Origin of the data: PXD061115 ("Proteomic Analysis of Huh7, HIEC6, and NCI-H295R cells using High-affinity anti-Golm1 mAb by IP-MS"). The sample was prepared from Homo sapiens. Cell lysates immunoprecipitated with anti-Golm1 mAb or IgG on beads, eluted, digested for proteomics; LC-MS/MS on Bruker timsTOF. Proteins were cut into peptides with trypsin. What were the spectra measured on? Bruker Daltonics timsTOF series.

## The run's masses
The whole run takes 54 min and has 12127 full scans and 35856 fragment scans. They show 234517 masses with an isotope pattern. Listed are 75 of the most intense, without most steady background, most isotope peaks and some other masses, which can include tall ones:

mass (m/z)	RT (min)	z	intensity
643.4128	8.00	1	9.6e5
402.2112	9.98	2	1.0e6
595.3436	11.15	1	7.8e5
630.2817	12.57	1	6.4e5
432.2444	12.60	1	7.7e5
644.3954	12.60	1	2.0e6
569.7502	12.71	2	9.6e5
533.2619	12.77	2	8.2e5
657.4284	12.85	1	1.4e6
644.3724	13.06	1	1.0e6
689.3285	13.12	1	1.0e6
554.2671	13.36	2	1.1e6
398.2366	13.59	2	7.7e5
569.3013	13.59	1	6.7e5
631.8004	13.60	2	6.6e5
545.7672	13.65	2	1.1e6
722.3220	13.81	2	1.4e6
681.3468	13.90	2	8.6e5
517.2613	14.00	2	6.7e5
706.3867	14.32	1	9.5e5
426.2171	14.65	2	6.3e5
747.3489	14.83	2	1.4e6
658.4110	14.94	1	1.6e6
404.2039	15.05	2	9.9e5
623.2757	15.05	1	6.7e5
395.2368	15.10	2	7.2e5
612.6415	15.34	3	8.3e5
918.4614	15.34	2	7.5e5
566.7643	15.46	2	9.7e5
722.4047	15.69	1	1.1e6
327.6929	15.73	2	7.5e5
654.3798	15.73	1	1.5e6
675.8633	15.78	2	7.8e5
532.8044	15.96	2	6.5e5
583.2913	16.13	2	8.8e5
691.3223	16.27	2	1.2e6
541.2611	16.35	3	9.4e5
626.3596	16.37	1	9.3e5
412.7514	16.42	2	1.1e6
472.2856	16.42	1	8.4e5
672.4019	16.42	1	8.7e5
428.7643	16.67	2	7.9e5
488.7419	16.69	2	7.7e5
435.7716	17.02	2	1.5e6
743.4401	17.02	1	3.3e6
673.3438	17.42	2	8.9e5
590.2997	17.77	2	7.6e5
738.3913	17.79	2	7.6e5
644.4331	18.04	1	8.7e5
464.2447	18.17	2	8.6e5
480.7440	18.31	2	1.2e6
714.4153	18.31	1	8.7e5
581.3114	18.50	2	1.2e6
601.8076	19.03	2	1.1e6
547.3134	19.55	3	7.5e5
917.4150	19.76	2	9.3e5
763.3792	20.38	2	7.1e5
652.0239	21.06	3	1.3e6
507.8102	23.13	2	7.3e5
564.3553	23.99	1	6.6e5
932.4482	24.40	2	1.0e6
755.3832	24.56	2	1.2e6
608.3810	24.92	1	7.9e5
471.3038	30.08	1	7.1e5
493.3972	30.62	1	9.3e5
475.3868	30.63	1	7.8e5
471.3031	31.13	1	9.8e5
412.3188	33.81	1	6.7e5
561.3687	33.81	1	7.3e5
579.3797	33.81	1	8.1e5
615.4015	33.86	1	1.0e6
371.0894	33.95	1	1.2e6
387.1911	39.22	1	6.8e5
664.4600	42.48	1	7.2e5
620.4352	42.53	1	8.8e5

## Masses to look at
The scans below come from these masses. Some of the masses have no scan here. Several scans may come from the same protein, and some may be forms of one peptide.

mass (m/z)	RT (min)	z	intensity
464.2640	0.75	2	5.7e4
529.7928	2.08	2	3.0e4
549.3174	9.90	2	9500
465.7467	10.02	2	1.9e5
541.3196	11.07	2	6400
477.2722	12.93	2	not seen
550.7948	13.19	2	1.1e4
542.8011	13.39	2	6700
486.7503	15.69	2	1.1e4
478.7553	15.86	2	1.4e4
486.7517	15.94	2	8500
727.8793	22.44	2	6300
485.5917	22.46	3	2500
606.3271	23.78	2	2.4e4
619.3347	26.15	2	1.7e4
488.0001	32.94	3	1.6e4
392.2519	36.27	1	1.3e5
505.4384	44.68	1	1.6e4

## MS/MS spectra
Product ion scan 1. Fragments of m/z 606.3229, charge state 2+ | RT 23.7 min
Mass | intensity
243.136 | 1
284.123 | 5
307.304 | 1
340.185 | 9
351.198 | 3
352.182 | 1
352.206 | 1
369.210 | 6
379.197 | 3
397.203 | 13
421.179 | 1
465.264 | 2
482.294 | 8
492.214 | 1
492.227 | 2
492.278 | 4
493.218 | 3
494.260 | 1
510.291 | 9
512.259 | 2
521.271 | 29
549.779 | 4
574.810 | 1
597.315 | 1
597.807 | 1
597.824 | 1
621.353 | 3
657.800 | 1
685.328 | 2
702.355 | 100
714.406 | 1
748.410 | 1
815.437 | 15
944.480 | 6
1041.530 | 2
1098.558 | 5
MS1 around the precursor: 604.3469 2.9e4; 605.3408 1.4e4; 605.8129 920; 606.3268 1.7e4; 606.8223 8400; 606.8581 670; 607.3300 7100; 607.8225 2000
Identified fragments:
y3+ +MDR 421.179
y4+ +A 492.227
y6+ +PL 702.355
y7+ +I 815.437
y8+ +E 944.480
y9+ +P 1041.530
y9++ 521.271
y10+ +G 1098.558
y10++ 549.779
b4+ 397.203
b5+ +I 510.291
y6-NH3+ 685.328
y9-H2O++ 512.259
b4-H2O+ 379.197
b5-H2O+ 492.278
a4+ 369.210
a5+ 482.294
precursor-H2O++ 597.315
precursor-NH3++ 597.807
GPE internal 284.123
PEI internal 340.185
PEIPLA internal 621.353
Assignment: LGPEIPLAMDR [0.99]

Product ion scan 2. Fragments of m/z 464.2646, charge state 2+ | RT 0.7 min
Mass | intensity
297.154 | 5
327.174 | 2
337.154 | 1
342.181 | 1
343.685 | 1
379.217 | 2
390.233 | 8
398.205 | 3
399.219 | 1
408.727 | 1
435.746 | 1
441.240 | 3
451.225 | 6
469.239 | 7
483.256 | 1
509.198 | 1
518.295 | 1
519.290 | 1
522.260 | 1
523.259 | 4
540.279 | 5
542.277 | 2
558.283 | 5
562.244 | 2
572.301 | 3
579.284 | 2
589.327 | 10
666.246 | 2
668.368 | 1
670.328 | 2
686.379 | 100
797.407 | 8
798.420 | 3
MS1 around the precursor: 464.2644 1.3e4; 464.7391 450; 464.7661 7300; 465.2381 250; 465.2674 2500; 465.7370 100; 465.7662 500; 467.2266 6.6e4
Identified fragments:
y4+ 390.233
y5+ +Q 518.295
y6+ +A 589.327
y7+ +P 686.379
y6-NH3+ 572.301
y7-H2O+ 668.368
y8-NH3+ 797.407
y8-NH3++ 399.219
QPA internal 297.154
PAQT internal 398.205
PAQTA internal 469.239
PAQTAA internal 540.279
Assignment: LQPAQTAAK [0.99]

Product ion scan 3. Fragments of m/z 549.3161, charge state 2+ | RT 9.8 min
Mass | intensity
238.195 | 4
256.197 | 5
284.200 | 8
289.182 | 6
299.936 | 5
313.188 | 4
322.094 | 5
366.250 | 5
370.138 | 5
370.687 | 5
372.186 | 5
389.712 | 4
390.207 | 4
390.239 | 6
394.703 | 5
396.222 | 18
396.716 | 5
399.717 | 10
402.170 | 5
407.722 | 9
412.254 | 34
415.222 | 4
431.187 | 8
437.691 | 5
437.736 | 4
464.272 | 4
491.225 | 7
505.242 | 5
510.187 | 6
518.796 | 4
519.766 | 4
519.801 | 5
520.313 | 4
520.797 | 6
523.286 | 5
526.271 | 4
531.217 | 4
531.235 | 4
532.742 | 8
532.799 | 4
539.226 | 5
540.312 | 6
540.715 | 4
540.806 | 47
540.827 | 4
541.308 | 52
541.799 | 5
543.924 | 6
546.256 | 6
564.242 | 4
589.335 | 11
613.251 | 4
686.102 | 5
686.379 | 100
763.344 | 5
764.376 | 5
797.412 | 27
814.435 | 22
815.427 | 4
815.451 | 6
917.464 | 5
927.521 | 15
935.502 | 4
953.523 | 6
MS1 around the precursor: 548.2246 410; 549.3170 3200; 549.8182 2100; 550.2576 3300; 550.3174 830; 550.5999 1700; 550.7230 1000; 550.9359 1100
Against scan 2, the neutral mass is about 170.10 Da heavier. Recurring here: that scan's y4+, y6+ and y7+.
Identified fragments:
y3+ +AAK 289.182
y4+ +T 390.239
y6+ +AQ 589.335
y7+ +P 686.379
y8+ +Q 814.435
y8++ 407.722
y9+ +L 927.521
y9++ 464.272
b2+ +K[Acetyl]L 284.200
b3+ +Q 412.254
y8-NH3+ 797.412
b7-H2O++ 396.222
b7-NH3++ 396.716
precursor-H2O++ 540.312
precursor-NH3++ 540.806
AQTA internal 372.186
precursor-NH3++ isotope 541.308
Assignment: K[Acetyl]LQPAQTAAK [0.75] / [Acetyl]-KLQPAQTAAK [0.15]

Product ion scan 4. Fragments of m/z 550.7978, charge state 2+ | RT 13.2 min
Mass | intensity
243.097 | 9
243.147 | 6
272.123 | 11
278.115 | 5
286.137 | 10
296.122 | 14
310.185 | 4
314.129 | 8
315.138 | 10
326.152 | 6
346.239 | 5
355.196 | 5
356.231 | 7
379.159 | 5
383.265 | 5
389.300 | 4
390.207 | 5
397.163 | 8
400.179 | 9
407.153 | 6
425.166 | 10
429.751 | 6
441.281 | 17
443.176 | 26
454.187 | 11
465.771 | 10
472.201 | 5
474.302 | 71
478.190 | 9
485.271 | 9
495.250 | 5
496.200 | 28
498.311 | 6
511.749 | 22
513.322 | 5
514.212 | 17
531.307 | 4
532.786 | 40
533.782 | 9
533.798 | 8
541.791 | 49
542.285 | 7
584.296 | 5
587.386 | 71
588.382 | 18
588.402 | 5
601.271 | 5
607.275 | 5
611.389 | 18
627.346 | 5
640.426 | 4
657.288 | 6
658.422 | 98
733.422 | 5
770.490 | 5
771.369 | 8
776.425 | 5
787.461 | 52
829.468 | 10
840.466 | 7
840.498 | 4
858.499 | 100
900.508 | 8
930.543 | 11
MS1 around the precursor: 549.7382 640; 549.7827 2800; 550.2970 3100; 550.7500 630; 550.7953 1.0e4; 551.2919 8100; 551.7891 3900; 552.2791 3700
Identified fragments:
y3+ +AKK 346.239
y5+ +GA 474.302
y6+ +L 587.386
y7+ +A 658.422
y8+ +E 787.461
y9+ +A 858.499
y9++ 429.751
b2+ +[Acetyl]-EA 243.097
b3+ +A 314.129
b4+ +E 443.176
b5+ +A 514.212
y9-H2O+ 840.498
b3-H2O+ 296.122
b4-H2O+ 425.166
b5-H2O+ 496.200
a3+ 286.137
precursor-H2O++ 541.791
precursor-NH3++ 542.285
AAE internal 272.123
Assignment: [Acetyl]-EAAEALGAAKK [0.60]

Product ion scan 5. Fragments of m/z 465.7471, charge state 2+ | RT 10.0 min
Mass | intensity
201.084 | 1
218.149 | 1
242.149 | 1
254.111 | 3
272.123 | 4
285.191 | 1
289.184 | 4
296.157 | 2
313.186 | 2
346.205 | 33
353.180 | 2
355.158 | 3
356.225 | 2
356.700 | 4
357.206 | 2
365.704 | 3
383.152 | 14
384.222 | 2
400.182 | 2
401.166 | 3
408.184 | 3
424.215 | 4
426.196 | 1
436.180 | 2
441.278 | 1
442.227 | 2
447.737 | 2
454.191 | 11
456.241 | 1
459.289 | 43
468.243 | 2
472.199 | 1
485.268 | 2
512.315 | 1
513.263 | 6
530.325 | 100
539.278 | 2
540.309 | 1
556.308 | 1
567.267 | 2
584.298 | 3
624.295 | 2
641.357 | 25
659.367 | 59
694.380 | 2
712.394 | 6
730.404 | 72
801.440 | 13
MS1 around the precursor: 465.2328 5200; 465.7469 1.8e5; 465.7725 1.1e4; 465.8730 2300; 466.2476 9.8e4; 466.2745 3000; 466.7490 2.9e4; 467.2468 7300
Identified fragments:
y2+ +AK 218.149
y3+ +A 289.184
y4+ +G 346.205
y5+ +L 459.289
y6+ +A 530.325
y7+ +E 659.367
y8+ +A 730.404
y8++ 365.704
y9+ +A 801.440
b2+ +EA 201.084
b3+ +A 272.123
b4+ +E 401.166
b5+ +A 472.199
y7-H2O+ 641.357
y8-H2O+ 712.394
y8-H2O++ 356.700
b3-H2O+ 254.111
b4-H2O+ 383.152
b5-H2O+ 454.191
b6-H2O+ 567.267
b7-H2O+ 624.295
ALG internal 242.149
ALGA internal 313.186
Assignment: EAAEALGAAK [0.99]

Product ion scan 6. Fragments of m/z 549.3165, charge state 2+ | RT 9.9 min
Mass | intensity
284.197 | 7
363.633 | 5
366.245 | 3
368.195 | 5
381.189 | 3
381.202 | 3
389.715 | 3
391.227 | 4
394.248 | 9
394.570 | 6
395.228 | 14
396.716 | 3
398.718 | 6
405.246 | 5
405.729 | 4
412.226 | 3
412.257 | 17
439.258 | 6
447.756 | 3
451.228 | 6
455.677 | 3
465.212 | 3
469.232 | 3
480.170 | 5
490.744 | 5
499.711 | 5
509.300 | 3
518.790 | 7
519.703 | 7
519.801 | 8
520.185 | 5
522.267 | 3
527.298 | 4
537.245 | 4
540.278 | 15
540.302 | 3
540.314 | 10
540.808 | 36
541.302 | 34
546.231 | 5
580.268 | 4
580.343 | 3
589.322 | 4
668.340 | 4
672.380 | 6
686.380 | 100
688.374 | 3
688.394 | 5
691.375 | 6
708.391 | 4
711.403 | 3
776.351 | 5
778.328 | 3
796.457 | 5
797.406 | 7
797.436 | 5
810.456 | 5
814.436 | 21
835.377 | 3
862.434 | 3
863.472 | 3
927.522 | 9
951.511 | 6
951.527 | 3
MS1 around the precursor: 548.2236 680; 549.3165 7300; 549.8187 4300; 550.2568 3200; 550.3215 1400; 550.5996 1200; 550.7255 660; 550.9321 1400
Identified fragments:
y6+ 589.322
y7+ +P 686.380
y8+ +Q 814.436
y9+ +L 927.522
b2+ +K[Acetyl]L 284.197
b3+ +Q 412.257
b4+ +P 509.300
b5+ +A 580.343
b6+ +Q 708.391
b9+ +TAA 951.527
y8-NH3+ 797.406
y8-H2O++ 398.718
b3-H2O+ 394.248
b3-NH3+ 395.228
b6-NH3+ 691.375
b7-NH3++ 396.716
b8-NH3+ 863.472
precursor-H2O++ 540.314
precursor-NH3++ 540.808
PAQTAA internal 540.278
Assignment: K[Acetyl]LQPAQTAAK [0.45] / [Acetyl]-KLQPAQTAAK [0.45]

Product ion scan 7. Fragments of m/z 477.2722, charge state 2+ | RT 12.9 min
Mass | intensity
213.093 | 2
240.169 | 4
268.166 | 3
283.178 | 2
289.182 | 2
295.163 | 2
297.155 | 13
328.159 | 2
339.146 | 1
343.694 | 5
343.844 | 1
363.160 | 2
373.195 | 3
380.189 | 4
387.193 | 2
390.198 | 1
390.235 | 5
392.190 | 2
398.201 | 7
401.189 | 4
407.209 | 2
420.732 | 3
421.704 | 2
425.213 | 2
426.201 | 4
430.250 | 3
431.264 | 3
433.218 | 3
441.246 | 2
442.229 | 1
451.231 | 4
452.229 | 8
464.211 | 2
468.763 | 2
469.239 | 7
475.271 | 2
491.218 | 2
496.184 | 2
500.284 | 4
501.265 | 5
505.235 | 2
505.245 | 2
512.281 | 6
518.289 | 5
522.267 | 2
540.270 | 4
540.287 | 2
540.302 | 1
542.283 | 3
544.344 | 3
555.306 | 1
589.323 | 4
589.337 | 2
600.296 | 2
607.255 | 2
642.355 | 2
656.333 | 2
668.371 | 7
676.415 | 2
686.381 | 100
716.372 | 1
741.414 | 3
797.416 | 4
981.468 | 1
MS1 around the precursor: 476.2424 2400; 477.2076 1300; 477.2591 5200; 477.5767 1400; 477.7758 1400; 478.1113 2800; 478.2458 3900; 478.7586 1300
Against scan 2, this peptide measures about 26.02 Da heavier. Shared peaks include scan 2's y4+, y5+, y6+ and y7+.
Identified fragments:
y3+ +AAK 289.182
y4+ +T 390.235
y5+ +Q 518.289
y6+ +A 589.337
y6++ 295.163
y7+ +P 686.381
y7++ 343.694
b2+ +[Delta:H(2)C(2)]-LQ 268.166
y5-H2O+ 500.284
y5-NH3+ 501.265
y7-H2O+ 668.371
y8-NH3+ 797.416
a2+ 240.169
precursor-NH3++ 468.763
QPA internal 297.155
PAQT internal 398.201
QPAQ internal 425.213
PAQTA internal 469.239
Assignment: [Delta:H(2)C(2)]-LQPAQTAAK [0.90]

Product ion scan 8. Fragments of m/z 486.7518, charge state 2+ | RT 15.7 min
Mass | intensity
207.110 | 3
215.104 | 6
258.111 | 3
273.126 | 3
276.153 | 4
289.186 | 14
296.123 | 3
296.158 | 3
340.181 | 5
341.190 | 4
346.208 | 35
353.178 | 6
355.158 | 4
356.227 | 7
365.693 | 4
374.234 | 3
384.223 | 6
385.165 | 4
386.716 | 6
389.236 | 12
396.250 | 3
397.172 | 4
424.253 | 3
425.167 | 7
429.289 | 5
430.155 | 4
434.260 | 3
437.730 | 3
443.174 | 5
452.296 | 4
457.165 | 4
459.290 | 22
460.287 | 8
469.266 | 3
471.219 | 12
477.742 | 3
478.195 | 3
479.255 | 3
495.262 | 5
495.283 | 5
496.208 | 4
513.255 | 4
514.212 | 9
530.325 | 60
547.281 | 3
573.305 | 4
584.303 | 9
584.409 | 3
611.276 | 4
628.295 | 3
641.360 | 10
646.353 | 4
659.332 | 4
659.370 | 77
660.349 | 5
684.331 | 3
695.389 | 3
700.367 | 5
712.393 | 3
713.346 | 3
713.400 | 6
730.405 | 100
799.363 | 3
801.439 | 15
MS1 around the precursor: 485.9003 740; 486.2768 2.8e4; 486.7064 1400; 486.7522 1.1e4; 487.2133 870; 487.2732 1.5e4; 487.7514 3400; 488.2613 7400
Relative to scan 5, this peptide measures about 42.01 Da heavier. Recurring here: that scan's y3+, y4+, y5+, y6+, y7+, y8+ and y9+. Moved by the same mass: scan 5's b4+ to 443.174, b5+ to 514.212.
Identified fragments:
y3+ +AAK 289.186
y4+ +G 346.208
y5+ +L 459.290
y6+ +A 530.325
y7+ +E 659.370
y8+ +A 730.405
y9+ +A 801.439
b4+ 443.174
b5+ +A 514.212
y7-H2O+ 641.360
y8-H2O+ 712.393
b3-H2O+ 296.123
b4-H2O+ 425.167
a2+ 215.104
precursor-H2O++ 477.742
Assignment: [Acetyl]-EAAEALGAAK [0.85]

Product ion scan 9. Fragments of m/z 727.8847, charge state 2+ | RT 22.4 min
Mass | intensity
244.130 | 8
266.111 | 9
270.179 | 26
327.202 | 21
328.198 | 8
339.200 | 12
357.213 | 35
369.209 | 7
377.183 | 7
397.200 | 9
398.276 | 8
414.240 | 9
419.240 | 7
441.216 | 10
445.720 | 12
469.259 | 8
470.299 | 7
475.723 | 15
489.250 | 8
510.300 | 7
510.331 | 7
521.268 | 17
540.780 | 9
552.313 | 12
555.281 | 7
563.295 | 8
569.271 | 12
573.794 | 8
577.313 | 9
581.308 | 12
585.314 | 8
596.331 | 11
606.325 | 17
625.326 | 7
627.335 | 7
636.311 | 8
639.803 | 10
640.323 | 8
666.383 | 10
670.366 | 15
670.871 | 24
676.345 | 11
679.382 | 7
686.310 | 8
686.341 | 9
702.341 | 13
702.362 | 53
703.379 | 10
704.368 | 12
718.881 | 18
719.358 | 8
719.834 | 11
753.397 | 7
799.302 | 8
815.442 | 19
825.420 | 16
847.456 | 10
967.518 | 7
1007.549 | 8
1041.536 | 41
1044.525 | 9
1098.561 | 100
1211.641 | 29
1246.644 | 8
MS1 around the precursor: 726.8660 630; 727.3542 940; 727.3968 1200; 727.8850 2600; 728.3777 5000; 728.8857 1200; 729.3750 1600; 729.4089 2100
Compared with scan 1, this peptide measures about 243.12 Da heavier. Shared peaks include scan 1's y6+, y7+, y9+, y9++ and y10+. Moved by the same mass: scan 1's b4+ to 640.323 (b6+ here).
Identified fragments:
y6+ 702.362
y7+ +I 815.442
y9+ +PE 1041.536
y9++ 521.268
y10+ +G 1098.561
y11+ +L 1211.641
y11++ 606.325
y12++ +K 670.366
b2+ +DK 244.130
b3+ +L 357.213
b4+ +G 414.240
b6+ +PE 640.323
y10-H2O++ 540.780
b3-H2O+ 339.200
precursor-H2O++ 718.881
y12++ isotope 670.871
Assignment: DKLGPEIPLAMDR [0.99]

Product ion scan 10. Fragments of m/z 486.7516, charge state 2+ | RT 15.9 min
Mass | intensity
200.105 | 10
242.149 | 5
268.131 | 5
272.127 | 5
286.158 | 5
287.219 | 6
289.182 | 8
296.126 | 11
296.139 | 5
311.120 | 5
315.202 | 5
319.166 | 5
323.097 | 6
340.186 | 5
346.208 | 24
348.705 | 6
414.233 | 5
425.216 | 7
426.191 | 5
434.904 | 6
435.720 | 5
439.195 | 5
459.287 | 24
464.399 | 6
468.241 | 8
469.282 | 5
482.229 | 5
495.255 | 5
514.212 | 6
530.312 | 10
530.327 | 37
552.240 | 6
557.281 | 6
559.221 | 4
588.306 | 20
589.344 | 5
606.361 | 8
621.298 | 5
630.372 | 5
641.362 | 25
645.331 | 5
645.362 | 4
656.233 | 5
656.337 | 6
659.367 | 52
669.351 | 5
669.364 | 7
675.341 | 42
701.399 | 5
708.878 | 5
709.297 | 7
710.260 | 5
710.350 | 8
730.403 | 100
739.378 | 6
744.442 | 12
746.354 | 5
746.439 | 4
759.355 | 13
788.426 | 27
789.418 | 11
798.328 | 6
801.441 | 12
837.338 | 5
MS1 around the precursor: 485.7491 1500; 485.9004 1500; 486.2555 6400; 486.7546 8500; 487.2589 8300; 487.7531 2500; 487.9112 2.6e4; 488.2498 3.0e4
Same precursor as scan 8 and at about the same time. The peaks in common include that scan's b5+, y3+, y4+, y5+, y6+, y7+, y8+ and y9+.
Identified fragments:
y3+ +AAK 289.182
y4+ +G 346.208
y5+ +L 459.287
y6+ +A 530.327
y7+ +E 659.367
y8+ +A 730.403
y9+ +A 801.441
b5+ 514.212
y7-H2O+ 641.362
b3-H2O+ 296.126
ALG internal 242.149
Assignment: [Acetyl]-EAAEALGAAK [0.90]

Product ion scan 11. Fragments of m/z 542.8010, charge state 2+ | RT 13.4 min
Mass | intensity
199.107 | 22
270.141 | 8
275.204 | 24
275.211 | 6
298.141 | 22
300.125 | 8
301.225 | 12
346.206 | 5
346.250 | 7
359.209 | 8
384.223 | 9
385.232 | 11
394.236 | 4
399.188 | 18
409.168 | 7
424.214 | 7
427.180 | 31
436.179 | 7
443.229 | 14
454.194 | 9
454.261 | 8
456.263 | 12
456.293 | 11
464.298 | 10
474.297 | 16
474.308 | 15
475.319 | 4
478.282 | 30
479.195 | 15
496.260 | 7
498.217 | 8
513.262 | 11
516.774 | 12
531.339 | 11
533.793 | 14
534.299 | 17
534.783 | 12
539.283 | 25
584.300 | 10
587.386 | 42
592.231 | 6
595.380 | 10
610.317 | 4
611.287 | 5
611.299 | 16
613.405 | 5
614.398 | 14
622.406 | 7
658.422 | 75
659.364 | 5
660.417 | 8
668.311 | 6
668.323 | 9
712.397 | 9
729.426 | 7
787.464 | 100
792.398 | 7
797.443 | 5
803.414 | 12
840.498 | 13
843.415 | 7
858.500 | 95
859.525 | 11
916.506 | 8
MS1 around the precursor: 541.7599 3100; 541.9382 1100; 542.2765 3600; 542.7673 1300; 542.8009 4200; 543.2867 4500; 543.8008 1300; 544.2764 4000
Identified fragments:
y6+ 587.386
y7+ +A 658.422
y8+ +E 787.464
y8++ 394.236
y9+ +A 858.500
b3+ +[Delta:H(2)C(2)]-EAA 298.141
b4+ +E 427.180
b5+ +A 498.217
b6+ +L 611.299
b7+ +G 668.323
y8-H2O++ 385.232
y9-H2O+ 840.498
y10-H2O++ 456.263
b4-H2O+ 409.168
a2+ 199.107
a3+ 270.141
a4+ 399.188
precursor-H2O++ 533.793
precursor-H2O++ isotope 534.299
Assignment: [Delta:H(2)C(2)]-EAAEALGAAKK [0.80]

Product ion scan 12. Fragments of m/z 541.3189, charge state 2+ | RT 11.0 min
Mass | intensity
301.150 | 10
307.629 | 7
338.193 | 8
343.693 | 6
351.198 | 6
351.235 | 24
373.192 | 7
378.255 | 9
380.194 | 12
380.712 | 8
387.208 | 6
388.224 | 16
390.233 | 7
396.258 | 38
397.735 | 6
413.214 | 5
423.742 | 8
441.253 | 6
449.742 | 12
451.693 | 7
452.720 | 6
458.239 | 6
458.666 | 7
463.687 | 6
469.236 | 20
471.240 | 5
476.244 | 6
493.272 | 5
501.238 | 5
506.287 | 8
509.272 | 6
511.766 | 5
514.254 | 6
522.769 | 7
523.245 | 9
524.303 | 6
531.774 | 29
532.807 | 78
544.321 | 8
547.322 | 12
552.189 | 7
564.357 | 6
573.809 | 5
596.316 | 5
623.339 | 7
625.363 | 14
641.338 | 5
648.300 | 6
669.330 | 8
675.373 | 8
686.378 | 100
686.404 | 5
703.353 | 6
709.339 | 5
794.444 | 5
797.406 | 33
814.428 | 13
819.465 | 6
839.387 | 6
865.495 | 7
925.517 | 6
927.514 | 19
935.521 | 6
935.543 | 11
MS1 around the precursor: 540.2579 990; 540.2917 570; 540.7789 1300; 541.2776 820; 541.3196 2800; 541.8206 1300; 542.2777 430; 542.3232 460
Relative to scan 7, the neutral mass is about 128.09 Da heavier. The peaks in common include scan 7's y4+, y7+ and y7++. Shifted by that mass: scan 7's b2+ to 396.258 (b3+ here).
Identified fragments:
y4+ 390.233
y7+ +PAQ 686.378
y7++ 343.693
y8+ +Q 814.428
y9+ +L 927.514
b3+ +[Delta:H(2)C(2)]-KLQ 396.258
b9+ 935.521
y8-NH3+ 797.406
b5-NH3+ 547.322
b6-NH3+ 675.373
b6-NH3++ 338.193
b7-H2O++ 388.224
b8-H2O++ 423.742
precursor-NH3++ 532.807
AQT internal 301.150
PAQTA internal 469.236
Assignment: [Delta:H(2)C(2)]-KLQPAQTAAK [0.75]

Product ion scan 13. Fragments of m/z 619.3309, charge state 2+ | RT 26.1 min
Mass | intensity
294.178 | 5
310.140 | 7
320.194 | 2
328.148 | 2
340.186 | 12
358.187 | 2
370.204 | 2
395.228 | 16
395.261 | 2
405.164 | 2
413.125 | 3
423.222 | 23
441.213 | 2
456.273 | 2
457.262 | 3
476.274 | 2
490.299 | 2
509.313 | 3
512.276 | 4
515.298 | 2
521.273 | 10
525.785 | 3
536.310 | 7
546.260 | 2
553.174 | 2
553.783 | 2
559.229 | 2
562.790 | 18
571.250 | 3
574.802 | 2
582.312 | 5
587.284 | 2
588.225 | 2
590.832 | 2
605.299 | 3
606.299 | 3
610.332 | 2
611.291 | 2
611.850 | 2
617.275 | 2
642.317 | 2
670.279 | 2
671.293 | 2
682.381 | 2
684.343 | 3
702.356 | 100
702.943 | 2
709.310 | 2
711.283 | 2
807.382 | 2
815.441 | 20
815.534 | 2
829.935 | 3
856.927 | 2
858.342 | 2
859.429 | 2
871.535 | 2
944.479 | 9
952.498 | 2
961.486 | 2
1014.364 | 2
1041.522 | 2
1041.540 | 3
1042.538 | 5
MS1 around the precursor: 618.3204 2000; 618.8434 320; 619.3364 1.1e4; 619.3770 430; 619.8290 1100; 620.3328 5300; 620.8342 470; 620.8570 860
Against scan 1, this peptide measures about 26.02 Da heavier. The peaks in common include scan 1's y6+, y7+, y8+, y9+ and y9++. Shifted by that mass: scan 1's b4+ to 423.222, b5+ to 536.310.
Identified fragments:
y5+ 605.299
y6+ +P 702.356
y7+ +I 815.441
y8+ +E 944.479
y9+ +P 1041.540
y9++ 521.273
b3+ +[Delta:H(2)C(2)]-LGP 294.178
b4+ +E 423.222
b5+ +I 536.310
y6-H2O+ 684.343
y9-H2O++ 512.276
a4+ 395.228
precursor-H2O++ 610.332
PEI internal 340.186
IPLA internal 395.261
Assignment: [Delta:H(2)C(2)]-LGPEIPLAMDR [0.75]

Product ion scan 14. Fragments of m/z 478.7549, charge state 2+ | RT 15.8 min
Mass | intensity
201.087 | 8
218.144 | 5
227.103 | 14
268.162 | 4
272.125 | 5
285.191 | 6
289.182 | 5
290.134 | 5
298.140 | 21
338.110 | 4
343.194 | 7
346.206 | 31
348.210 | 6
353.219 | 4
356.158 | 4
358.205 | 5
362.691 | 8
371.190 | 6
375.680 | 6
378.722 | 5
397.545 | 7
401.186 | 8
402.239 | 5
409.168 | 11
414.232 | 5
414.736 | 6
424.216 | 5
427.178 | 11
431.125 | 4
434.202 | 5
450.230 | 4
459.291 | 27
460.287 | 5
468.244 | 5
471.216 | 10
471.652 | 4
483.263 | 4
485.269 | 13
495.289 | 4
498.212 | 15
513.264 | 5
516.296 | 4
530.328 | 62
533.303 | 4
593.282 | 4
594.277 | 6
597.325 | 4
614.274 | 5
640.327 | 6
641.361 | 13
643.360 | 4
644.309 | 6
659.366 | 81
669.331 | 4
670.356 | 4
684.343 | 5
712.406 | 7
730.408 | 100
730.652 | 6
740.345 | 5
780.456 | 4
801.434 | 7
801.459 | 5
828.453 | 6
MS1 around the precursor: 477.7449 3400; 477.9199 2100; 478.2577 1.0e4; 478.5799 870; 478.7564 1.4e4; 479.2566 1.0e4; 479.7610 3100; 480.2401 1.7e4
Relative to scan 5, this peptide measures about 26.02 Da heavier. The peaks in common include scan 5's y3+, y4+, y5+, y6+, y7+, y8+ and y9+. Shifted by that mass: that scan's b2+ to 227.103, b3+ to 298.140, b4+ to 427.178, b5+ to 498.212.
Identified fragments:
y3+ +AAK 289.182
y4+ +G 346.206
y5+ +L 459.291
y6+ +A 530.328
y7+ +E 659.366
y8+ +A 730.408
y9+ +A 801.434
b2+ +[Delta:H(2)C(2)]-EA 227.103
b3+ +A 298.140
b4+ +E 427.178
b5+ +A 498.212
y7-H2O+ 641.361
y8-H2O+ 712.406
b4-H2O+ 409.168
b6-H2O+ 593.282
AE internal 201.087
AAE internal 272.125
EALG internal 371.190
Assignment: [Delta:H(2)C(2)]-EAAEALGAAK [0.90]

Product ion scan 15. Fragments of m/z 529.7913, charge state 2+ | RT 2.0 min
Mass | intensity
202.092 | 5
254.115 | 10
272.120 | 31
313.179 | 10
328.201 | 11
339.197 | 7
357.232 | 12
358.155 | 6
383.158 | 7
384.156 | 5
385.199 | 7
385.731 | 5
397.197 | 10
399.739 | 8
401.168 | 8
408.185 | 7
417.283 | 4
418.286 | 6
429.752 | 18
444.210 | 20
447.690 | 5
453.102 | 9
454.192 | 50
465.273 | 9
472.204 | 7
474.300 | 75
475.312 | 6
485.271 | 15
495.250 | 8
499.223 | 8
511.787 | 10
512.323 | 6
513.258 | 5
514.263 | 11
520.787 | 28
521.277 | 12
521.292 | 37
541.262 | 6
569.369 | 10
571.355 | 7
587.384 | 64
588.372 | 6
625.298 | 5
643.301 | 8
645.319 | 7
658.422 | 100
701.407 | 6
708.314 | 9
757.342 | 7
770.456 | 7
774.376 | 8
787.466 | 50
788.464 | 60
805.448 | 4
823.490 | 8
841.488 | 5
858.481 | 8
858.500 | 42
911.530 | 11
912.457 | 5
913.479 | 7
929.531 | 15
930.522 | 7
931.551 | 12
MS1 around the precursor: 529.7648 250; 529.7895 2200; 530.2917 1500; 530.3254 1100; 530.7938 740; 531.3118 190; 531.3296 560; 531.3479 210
Against scan 5, this peptide measures about 128.09 Da heavier. Recurring here: scan 5's b3+, b4+ and b5+. Moved by the same mass: scan 5's y3+ to 417.283 (y4+ here), y4+ to 474.300 (y5+ here), y5+ to 587.384 (y6+ here), y6+ to 658.422 (y7+ here), y7+ to 787.466 (y8+ here).
Identified fragments:
y4+ 417.283
y5+ +G 474.300
y6+ +L 587.384
y7+ +A 658.422
y8+ +E 787.466
y9+ +A 858.500
y9++ 429.752
y10+ +A 929.531
y10++ 465.273
b3+ +EAA 272.120
b4+ +E 401.168
b5+ +A 472.204
y8-NH3+ 770.456
y8-NH3++ 385.731
y9-NH3+ 841.488
y10-H2O+ 911.530
b3-H2O+ 254.115
b4-H2O+ 383.158
b5-H2O+ 454.192
a5+ 444.210
precursor-H2O++ 520.787
precursor-NH3++ 521.277
precursor-H2O++ isotope 521.292
Assignment: EAAEALGAAKK [0.99]

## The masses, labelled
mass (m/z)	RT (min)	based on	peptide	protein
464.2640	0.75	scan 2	LQPAQTAAK	ALPP (or a close relative)
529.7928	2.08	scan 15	EAAEALGAAKK	ALPP
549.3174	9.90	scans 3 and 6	K[Acetyl]LQPAQTAAK (site uncertain)	ALPP (or a close relative)
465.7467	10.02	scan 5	EAAEALGAAK	ALPP
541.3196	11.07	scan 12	[Delta:H(2)C(2)]-KLQPAQTAAK (uncertain)	ALPP (or a close relative), if the peptide is right
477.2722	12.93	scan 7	[Delta:H(2)C(2)]-LQPAQTAAK	ALPP (or a close relative)
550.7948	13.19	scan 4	[Acetyl]-EAAEALGAAKK (uncertain)	ALPP, if the peptide is right
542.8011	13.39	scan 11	[Delta:H(2)C(2)]-EAAEALGAAKK (uncertain)	ALPP, if the peptide is right
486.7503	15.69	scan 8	[Acetyl]-EAAEALGAAK	ALPP
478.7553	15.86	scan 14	[Delta:H(2)C(2)]-EAAEALGAAK	ALPP
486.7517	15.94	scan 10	[Acetyl]-EAAEALGAAK	ALPP
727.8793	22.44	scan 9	DKLGPEIPLAMDR	ALPP
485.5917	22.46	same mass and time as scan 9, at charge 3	DKLGPEIPLAMDR	ALPP
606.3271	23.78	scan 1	LGPEIPLAMDR	ALPP
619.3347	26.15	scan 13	[Delta:H(2)C(2)]-LGPEIPLAMDR (uncertain)	ALPP, if the peptide is right
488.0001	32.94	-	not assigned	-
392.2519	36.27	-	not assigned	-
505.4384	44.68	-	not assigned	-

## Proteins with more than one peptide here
- Scans 1, 2, 3, 5, 6, 7, 8, 9, 10, 14 and 15: 6 peptides of Alkaline phosphatase, placental type (ALPP, P05187). These scans cover residues 37-56 and 83-95 of its 535 residues. 2 of the peptides could also come from a close relative. Scans 4, 11, 12 and 13 may belong here too.